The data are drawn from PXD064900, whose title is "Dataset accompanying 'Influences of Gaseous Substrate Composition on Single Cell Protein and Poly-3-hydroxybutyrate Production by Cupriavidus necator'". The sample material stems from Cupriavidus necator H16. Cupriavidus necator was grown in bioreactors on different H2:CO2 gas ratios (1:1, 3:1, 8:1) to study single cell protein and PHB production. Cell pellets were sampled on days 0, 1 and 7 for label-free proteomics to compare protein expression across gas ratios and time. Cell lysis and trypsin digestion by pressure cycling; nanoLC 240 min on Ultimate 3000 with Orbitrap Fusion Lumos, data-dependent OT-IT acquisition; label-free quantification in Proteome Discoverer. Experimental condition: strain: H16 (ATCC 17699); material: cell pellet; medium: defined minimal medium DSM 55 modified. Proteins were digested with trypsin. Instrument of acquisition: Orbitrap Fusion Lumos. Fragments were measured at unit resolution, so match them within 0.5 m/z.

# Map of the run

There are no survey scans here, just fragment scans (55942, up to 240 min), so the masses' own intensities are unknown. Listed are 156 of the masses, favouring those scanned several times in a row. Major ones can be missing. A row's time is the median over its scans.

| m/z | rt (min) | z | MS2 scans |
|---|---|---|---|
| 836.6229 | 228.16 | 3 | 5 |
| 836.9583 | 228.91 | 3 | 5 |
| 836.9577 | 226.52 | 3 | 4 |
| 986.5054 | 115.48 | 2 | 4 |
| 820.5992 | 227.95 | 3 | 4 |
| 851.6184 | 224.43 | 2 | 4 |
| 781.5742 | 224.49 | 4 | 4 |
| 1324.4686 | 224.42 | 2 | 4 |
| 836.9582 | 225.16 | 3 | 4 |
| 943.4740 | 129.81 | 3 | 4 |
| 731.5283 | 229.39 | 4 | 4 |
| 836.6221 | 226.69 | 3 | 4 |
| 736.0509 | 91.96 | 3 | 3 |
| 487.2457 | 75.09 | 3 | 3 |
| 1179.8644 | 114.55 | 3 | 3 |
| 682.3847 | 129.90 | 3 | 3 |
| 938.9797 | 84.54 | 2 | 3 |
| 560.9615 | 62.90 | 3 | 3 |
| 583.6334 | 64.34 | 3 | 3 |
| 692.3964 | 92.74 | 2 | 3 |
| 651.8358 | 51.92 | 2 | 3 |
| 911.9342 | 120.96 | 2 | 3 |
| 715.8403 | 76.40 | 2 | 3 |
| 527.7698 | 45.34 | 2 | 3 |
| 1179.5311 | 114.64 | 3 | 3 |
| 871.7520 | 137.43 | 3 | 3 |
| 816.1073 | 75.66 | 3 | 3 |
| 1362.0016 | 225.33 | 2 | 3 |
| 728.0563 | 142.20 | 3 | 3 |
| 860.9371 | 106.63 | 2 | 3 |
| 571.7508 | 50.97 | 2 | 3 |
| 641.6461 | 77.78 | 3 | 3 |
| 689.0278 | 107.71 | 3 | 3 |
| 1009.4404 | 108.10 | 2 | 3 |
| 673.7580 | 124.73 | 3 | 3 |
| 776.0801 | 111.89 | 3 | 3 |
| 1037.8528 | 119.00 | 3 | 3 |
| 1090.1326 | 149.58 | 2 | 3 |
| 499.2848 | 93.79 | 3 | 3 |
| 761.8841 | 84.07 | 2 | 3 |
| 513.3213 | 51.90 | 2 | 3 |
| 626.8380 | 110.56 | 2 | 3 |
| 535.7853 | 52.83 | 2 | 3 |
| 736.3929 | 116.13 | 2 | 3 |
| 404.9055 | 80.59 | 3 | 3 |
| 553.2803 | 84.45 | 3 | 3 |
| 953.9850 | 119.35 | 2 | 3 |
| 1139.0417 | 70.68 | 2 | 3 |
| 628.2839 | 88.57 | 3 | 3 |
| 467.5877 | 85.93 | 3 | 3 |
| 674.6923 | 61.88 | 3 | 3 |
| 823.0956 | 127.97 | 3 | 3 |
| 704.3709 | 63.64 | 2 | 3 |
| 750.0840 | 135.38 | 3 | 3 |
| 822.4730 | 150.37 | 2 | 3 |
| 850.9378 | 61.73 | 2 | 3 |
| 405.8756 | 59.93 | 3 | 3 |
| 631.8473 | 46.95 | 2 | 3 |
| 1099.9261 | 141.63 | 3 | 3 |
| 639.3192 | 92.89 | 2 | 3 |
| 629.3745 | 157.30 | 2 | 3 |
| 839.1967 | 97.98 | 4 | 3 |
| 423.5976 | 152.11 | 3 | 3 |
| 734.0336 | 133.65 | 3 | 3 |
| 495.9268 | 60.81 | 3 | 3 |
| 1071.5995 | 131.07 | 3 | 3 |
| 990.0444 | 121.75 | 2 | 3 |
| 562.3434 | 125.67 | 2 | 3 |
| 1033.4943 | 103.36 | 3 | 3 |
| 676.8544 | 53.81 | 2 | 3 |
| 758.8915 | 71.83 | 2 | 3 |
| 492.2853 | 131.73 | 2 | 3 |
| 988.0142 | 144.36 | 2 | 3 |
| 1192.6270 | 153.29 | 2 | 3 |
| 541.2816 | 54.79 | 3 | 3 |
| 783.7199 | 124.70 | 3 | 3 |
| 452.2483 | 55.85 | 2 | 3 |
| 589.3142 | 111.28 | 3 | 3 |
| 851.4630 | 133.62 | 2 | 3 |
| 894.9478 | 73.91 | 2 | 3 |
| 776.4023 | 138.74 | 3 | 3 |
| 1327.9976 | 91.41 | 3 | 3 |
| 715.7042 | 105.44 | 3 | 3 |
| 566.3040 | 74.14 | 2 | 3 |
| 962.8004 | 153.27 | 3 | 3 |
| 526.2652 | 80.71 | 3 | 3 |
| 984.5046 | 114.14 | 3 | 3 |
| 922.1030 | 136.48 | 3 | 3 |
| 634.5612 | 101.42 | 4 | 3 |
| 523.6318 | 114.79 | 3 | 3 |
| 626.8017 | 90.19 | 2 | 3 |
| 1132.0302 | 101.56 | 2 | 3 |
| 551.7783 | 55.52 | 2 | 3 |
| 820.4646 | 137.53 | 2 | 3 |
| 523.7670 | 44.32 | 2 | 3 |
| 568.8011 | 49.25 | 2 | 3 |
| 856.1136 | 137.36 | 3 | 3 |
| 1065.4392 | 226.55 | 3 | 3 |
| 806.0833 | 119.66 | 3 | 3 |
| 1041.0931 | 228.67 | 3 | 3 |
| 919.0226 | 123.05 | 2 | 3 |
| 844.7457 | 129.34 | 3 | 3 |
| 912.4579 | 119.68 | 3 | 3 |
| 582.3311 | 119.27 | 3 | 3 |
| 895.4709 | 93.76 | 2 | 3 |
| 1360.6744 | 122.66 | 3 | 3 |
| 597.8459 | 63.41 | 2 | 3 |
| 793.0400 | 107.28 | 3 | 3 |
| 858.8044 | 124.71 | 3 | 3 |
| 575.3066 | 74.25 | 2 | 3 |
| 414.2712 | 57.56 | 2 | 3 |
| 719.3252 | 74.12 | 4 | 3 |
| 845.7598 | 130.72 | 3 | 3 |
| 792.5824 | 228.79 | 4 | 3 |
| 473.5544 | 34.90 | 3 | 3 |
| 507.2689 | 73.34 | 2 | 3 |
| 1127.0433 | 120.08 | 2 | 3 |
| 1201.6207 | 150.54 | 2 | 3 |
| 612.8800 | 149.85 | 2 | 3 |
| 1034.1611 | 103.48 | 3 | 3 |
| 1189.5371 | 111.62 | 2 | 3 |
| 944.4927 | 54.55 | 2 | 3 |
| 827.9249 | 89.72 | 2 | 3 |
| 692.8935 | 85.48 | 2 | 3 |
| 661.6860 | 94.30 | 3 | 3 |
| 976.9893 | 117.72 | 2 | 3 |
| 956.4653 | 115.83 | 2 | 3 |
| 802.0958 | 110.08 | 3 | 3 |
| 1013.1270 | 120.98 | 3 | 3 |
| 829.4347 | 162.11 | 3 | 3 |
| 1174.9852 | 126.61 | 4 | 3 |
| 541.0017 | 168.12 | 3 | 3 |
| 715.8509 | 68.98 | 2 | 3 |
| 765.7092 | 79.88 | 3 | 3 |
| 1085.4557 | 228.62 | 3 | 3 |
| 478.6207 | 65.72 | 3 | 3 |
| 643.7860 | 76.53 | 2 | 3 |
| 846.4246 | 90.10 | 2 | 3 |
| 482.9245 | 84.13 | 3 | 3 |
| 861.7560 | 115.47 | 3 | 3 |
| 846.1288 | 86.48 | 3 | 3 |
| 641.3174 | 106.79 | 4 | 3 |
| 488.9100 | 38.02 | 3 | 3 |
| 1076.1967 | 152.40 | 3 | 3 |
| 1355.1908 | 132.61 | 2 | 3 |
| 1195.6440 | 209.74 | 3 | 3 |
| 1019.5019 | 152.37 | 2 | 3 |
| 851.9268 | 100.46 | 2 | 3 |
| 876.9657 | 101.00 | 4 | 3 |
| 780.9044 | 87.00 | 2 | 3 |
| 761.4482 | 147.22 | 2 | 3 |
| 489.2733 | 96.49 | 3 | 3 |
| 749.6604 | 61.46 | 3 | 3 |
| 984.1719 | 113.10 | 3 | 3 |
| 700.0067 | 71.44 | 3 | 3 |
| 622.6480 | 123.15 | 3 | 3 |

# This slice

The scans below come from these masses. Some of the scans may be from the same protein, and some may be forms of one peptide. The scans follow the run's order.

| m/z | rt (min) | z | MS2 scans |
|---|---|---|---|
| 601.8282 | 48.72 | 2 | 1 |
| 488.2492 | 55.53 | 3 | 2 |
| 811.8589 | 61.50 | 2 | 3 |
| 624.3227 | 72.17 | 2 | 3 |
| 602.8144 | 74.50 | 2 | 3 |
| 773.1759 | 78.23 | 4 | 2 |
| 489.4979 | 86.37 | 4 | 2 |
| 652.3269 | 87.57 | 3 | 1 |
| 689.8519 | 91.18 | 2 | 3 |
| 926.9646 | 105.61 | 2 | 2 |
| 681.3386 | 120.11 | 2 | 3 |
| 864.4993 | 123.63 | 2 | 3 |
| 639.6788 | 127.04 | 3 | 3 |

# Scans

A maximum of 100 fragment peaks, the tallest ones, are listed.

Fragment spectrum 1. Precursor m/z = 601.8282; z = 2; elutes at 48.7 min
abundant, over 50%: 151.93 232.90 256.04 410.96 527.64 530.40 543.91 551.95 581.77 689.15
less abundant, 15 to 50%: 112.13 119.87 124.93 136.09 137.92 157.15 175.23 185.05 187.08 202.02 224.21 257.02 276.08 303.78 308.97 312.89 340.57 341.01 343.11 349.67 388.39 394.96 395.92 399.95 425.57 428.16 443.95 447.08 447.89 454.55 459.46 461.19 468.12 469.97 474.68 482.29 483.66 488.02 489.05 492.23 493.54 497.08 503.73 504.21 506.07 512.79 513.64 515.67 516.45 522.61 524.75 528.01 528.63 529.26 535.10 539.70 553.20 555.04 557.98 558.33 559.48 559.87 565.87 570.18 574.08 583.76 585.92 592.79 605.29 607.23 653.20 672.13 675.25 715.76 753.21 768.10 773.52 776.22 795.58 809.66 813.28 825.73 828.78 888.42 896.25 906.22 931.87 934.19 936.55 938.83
Best candidate: ALKSDGSQLQR (0.35); NGRISTWRGR (0.05); something unlisted (0.60)
The evidence is split between these peptides.
Protein: SMODS-associated and fused to various effectors domain-containing protein (CNECB9_2610056, A0A1K0IF72), if the peptide is right
Fragments explained for the first candidate: b2 185.05, b3 312.89, b4 399.95, b5-H2O 497.08, y4 543.91, b6-NH3 555.04, prec-H2O^2 592.79

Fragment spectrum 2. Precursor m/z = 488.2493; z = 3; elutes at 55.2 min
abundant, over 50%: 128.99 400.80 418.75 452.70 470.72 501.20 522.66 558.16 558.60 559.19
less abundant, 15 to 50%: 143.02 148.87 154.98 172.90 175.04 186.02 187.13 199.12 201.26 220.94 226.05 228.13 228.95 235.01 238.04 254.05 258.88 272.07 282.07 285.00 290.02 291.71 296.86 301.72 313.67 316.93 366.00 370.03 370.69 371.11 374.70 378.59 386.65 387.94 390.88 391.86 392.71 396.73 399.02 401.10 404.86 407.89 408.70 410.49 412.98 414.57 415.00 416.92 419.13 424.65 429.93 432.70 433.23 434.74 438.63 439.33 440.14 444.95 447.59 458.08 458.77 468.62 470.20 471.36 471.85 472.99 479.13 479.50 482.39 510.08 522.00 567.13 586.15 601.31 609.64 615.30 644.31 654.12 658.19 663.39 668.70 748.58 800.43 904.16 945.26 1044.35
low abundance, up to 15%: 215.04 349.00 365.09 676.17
Best candidate: M(+15.99)SLAEDGNKLNVR (0.99)
Protein: DUF2147 domain-containing protein (H16_A3181, Q0K6W5)
Peaks accounted for: y1 175.04, b2 235.01, y7^2 400.80, b4 419.13, y12^3 439.33, y8^2 458.08, y4 501.20, y9^2 522.66, y10^2 558.16, y12^2 658.19, b6 663.39, y7 800.43, y9 1044.35

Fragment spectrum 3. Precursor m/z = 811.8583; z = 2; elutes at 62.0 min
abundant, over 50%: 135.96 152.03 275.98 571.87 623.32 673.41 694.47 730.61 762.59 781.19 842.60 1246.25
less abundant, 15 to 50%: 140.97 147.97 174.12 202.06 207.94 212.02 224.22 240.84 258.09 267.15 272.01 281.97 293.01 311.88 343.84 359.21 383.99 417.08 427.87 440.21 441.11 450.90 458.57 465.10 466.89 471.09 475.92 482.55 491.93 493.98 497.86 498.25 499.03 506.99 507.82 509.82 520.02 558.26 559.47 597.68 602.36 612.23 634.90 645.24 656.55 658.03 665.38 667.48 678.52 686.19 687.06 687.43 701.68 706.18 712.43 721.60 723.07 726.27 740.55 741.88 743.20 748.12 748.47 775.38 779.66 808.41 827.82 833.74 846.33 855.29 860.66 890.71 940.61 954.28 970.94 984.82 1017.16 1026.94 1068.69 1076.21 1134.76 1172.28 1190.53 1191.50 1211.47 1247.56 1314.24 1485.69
Best candidate: M(+15.99)QTYEVELDGHER (0.90)
Protein: Succinate dehydrogenase iron-sulfur subunit (sdhB, Q0K8G0)
Peaks accounted for: Imm-Y 135.96, b2-H2O 258.09, b2 275.98, y4 498.25, y6 726.27, y7 855.29, y8 954.28, y10 1246.25

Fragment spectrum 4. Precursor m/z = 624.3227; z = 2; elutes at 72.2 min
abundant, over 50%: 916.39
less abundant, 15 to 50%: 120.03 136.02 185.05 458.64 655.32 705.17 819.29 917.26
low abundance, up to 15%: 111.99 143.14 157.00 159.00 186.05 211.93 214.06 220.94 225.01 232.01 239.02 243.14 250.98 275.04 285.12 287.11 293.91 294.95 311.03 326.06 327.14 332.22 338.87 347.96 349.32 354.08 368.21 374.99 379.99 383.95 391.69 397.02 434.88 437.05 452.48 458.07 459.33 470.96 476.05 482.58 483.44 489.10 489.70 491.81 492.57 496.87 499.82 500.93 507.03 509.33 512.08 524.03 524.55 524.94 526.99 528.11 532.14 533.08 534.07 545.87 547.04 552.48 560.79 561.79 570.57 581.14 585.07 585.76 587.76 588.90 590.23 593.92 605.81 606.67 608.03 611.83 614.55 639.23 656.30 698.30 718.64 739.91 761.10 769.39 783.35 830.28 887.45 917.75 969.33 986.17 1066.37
Best candidate: ALFPNDTVQSR (0.99)
Protein: Ferritin-like domain-containing protein (H16_A1749, Q0KAV5)
Peaks accounted for: Imm-F 120.03, b2 185.05, b3 332.22, y8^2 458.64, y9^2 532.14, y10^2 588.90, y5 590.23, y6 705.17, y7 819.29, y8 916.39, y8+i 917.26, b9-NH3 969.33

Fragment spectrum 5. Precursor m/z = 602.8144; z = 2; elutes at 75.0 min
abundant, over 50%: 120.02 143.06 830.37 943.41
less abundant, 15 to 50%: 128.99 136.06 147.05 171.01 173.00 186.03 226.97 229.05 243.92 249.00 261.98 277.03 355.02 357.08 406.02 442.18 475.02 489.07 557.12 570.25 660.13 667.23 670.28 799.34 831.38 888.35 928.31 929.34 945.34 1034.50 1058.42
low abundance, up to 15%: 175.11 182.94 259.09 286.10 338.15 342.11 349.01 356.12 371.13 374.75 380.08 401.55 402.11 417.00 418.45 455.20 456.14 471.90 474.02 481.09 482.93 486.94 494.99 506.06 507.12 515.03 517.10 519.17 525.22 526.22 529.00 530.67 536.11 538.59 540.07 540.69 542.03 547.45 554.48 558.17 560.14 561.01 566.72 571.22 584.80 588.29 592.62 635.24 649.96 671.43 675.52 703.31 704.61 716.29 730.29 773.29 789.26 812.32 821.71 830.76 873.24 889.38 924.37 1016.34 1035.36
Best candidate: not identified

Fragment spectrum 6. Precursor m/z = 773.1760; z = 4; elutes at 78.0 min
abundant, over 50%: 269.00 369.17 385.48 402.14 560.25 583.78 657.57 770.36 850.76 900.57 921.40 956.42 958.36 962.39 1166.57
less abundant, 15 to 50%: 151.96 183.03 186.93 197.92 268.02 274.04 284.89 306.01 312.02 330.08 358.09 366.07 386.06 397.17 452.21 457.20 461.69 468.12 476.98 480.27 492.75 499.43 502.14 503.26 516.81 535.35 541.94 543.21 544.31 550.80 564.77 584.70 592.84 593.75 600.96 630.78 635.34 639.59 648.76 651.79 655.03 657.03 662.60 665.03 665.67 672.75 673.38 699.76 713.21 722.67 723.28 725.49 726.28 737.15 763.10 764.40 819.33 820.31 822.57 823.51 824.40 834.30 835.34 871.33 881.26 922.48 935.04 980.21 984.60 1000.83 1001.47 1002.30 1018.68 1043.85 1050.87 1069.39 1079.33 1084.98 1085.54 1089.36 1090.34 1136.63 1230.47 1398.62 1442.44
Best candidate: GASAPAAKPAVPAPGKQPPASAPIGEPLGTPTGK via the M+1 peak (0.90)
Protein: C-terminal processing peptidase-3, periplasmic (ctp, Q0KET9)
Peaks accounted for: b3-H2O 197.92, b5-H2O 366.07, y4 402.14, b11^2 461.69, y5 503.26, y11^2 535.35, y6-NH3 543.21, y6 560.25, y12^2 583.78, y7 673.38, y8 770.36, b11 921.40, b11+i 922.48, y30^3 935.04, y10 956.42, b22^2 or b32^3 962.39, y21^2 1000.83, b12-NH3 or b23-H2O^2 1001.47, y11 1069.39, y23^2 1084.98, y12 1166.57

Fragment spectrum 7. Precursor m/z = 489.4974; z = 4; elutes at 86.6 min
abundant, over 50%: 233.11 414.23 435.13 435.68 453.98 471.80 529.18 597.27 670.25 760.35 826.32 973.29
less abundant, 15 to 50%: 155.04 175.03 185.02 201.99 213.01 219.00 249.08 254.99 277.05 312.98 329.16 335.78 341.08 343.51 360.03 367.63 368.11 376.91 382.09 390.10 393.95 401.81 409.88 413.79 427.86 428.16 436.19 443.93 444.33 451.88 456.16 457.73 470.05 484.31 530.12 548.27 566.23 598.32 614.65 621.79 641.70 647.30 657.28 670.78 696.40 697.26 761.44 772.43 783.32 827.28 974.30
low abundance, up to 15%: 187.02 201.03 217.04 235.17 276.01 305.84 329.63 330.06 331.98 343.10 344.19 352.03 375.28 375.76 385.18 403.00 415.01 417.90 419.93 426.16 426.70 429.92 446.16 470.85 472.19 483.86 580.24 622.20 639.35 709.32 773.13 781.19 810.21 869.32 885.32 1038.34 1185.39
Best candidate: IFEVYRYDPDKDAAPR (0.99)
Protein: Succinate dehydrogenase iron-sulfur subunit (sdhB, Q0K8G0)
Peaks accounted for: y1 175.03, a2 233.11, y9^3 or y6^2 329.16, y3 343.10, b3 390.10, y4 414.23, y8^2 435.13, y5 529.18, y5+i 530.12, y15^3 614.65, y6-H2O 639.35, y6 657.28, y7 772.43, y13^2 783.32, y8 869.32

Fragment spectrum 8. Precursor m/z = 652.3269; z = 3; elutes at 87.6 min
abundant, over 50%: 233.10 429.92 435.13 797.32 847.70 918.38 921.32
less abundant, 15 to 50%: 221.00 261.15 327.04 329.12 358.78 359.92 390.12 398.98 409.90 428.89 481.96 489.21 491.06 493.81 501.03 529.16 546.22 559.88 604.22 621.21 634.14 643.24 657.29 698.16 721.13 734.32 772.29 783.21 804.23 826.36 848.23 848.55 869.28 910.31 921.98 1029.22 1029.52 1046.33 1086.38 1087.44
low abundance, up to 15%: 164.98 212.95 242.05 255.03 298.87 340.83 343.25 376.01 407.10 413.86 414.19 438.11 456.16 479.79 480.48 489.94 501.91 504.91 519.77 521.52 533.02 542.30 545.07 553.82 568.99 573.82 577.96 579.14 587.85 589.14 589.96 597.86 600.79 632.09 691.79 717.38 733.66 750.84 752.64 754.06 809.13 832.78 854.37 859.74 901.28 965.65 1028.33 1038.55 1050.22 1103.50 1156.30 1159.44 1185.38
Same neutral mass as scan 7, in a different charge state. Shared peaks include scan 7's y3, y4, y5, y6, y7, y8, y8^2 and y13^2.
Best candidate: IFEVYRYDPDKDAAPR (0.99)
Protein: Succinate dehydrogenase iron-sulfur subunit (sdhB, Q0K8G0)
Peaks accounted for: a2 233.10, b2 261.15, y3 343.25, b3 390.12, y4 414.19, y8^2 435.13, b4 489.21, y5 529.16, y6 657.29, y12^2 733.66, y7 772.29, y13^2 783.21, y14^2 847.70, y8 869.28, y15^2 921.32, b8 1086.38, b8+i 1087.44

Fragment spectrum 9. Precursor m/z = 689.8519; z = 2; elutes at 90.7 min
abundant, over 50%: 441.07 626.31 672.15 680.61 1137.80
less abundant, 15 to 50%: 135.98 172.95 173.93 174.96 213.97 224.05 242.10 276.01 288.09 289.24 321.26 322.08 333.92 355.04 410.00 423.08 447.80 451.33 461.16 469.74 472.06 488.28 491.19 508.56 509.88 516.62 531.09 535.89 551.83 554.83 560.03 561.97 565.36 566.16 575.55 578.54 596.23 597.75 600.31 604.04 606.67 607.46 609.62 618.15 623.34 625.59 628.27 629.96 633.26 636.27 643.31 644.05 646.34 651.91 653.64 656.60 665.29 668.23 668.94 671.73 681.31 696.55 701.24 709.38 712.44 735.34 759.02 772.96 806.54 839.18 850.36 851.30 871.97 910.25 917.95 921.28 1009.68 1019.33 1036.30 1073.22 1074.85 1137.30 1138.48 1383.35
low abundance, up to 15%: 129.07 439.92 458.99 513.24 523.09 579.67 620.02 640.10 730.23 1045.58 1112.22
Best candidate: QLTDADVANLYR (0.99)
Protein: Carbonic anhydrase / acetyltransferase (H16_A1192, Q0KCD8)
Peaks accounted for: Imm-Y 135.98, y1 174.96, a2 213.97, b2-H2O 224.05, b2 242.10, b4-NH3 441.07, y3 451.33, y8^2 461.16, y4 565.36, y5-H2O 618.15, y11^2 or b6-H2O 626.31, y5 636.27, b6 644.05, prec-H2O^2 680.61, y6 735.34, y7 850.36, b9-H2O 910.25, y8 921.28, y9-NH3 1019.33, y9 1036.30, y10 1137.30

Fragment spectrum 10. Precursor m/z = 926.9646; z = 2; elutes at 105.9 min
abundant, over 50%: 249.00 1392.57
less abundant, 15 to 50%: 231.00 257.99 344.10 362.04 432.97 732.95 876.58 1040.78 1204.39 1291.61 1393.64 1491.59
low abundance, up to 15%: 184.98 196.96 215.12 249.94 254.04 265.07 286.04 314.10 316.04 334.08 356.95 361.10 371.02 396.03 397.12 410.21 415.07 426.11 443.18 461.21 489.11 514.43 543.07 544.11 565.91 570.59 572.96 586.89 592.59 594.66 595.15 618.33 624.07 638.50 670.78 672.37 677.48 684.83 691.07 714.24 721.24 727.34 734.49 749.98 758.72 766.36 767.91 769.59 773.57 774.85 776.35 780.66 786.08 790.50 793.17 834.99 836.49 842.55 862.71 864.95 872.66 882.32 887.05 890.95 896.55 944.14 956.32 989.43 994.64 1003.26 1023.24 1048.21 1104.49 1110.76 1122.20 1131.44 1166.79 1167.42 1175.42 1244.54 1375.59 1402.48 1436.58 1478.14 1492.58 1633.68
Best candidate: M(+15.99)TIVTSGSDDVIEQITK (0.99)
Protein: Acetolactate synthase small subunit (ilvH, Q0KCU3)
Peaks accounted for: b2-H2O or y2-NH3 231.00, b2 249.00, a3 334.08, b3-H2O or y3-NH3 344.10, y3 361.10, b3 362.04, b4-H2O 443.18, b4 461.21, y4 489.11, y5 618.33, y6-NH3 714.24, b8 793.17, b10 1023.24, b11-H2O 1104.49, y11 1204.39, y12 1291.61, y13-NH3 1375.59, y13 1392.57, y13+i 1393.64, y14 1491.59, b14 1492.58

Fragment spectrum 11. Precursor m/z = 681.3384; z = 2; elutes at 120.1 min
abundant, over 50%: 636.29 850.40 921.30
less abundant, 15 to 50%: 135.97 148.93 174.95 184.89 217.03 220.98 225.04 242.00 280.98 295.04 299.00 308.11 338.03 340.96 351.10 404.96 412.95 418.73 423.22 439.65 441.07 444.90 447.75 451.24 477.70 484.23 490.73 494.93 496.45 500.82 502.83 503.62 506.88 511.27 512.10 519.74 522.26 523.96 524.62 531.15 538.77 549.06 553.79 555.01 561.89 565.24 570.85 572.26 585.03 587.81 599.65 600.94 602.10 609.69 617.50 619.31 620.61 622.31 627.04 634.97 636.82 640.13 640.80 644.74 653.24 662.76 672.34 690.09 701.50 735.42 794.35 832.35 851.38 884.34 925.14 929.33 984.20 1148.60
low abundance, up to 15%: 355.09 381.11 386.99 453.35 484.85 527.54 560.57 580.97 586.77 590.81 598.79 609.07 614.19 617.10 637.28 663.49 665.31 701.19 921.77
Compared with scan 9, the neutral mass is about 17.03 Da lighter. Shared peaks include scan 9's y1, y3, y4, y5, y6, y7 and y8. Shifted by that mass: that scan's b2 to 225.04.
Best candidate: (-17.03)-QLTDADVANLYR (0.99)
Protein: Carbonic anhydrase / acetyltransferase (H16_A1192, Q0KCD8)
Peaks accounted for: Imm-Y 135.97, y1 174.95, b2 225.04, b3-H2O 308.11, y2 338.03, b4-H2O 423.22, b4 441.07, y3 451.24, b5 512.10, y4 565.24, y5 636.29, prec-H2O^2 672.34, y6 735.42, y7-H2O 832.35, y7 850.40, y7+i 851.38, y8 921.30

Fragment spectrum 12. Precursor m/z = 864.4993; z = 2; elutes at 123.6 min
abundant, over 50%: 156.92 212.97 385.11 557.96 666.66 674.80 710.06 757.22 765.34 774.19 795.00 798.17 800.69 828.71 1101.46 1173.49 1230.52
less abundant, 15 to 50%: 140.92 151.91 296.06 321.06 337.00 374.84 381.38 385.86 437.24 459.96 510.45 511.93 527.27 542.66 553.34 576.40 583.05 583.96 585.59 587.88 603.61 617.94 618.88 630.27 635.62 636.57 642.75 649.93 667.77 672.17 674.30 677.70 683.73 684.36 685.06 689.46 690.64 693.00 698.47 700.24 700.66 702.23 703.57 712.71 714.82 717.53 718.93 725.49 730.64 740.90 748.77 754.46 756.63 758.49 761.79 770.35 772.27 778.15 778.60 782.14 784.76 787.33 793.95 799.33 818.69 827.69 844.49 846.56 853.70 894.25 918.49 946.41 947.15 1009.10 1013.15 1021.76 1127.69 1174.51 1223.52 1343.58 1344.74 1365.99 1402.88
Best candidate: IVATIGPASSSLEILTR (0.90)
Protein: Pyruvate kinase (pyk1, Q0KE55)
Peaks accounted for: y1-H2O 156.92, b2 212.97, b4 385.11, y8^2 459.96, y15^2 758.49, y8 918.49, y11 1173.49, y11+i 1174.51, y12 1230.52, y13 1343.58, y13+i 1344.74

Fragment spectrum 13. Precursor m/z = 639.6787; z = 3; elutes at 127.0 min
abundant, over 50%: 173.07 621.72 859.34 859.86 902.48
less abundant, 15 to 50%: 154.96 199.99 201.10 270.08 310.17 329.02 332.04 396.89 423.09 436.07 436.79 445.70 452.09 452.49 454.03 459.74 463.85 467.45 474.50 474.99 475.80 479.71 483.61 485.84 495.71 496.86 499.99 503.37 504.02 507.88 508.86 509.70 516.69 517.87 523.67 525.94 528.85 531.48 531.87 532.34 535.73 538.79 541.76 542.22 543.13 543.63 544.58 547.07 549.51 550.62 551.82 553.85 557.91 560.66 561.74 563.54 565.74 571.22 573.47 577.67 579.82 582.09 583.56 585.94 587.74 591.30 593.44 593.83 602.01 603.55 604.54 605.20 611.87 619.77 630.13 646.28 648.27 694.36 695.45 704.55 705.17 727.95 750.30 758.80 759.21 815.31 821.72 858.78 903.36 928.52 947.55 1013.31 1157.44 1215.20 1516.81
Best candidate: LSSLEDDPLKDLPALYK (0.99)
Protein: C-terminal processing peptidase-3, periplasmic (ctp, Q0KET9)
Peaks accounted for: a2 173.07, b2 201.10, b3-H2O 270.08, y2 310.17, y3 423.09, y8^2 474.50, b9^2 485.84, y10^2 579.82, y5 591.30, y12^2 694.36, y6 704.55, y13^2 758.80, y14^2 815.31, y15^2 859.34, y16^2 902.48, y8 947.55, y13 1516.81

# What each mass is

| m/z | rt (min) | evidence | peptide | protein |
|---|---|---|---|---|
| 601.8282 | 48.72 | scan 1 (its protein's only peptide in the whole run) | ALKSDGSQLQR (only a guess) | SMODS-associated and fused to various effectors domain-containing protein (A0A1K0IF72), if the peptide is right (rests on one peptide) |
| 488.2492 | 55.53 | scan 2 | M(+15.99)SLAEDGNKLNVR | DUF2147 domain-containing protein (Q0K6W5) |
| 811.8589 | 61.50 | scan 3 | M(+15.99)QTYEVELDGHER | sdhB |
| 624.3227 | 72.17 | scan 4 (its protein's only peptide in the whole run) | ALFPNDTVQSR | Ferritin-like domain-containing protein (Q0KAV5) (rests on one peptide) |
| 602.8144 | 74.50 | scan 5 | not assigned | - |
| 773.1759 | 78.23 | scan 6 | GASAPAAKPAVPAPGKQPPASAPIGEPLGTPTGK via the M+1 peak | ctp |
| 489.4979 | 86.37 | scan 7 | IFEVYRYDPDKDAAPR | sdhB |
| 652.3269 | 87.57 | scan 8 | IFEVYRYDPDKDAAPR | sdhB |
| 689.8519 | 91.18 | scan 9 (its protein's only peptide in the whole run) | QLTDADVANLYR | Carbonic anhydrase / acetyltransferase (Q0KCD8) (rests on one peptide) |
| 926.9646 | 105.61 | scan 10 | M(+15.99)TIVTSGSDDVIEQITK | ilvH |
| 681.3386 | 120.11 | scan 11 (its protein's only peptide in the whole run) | (-17.03)-QLTDADVANLYR | Carbonic anhydrase / acetyltransferase (Q0KCD8) (rests on one peptide) |
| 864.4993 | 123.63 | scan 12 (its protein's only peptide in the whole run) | IVATIGPASSSLEILTR | pyk1 (rests on one peptide) |
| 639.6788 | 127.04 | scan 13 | LSSLEDDPLKDLPALYK | ctp |

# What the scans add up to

- Scans 3, 7 and 8: 2 peptides of Succinate dehydrogenase iron-sulfur subunit (sdhB, Q0K8G0). These scans cover residues 4-32 of its 233 residues.
- Scans 6 and 13: 2 peptides of C-terminal processing peptidase-3, periplasmic (ctp, Q0KET9). These scans cover residues 284-300 and 500-533 of its 535 residues.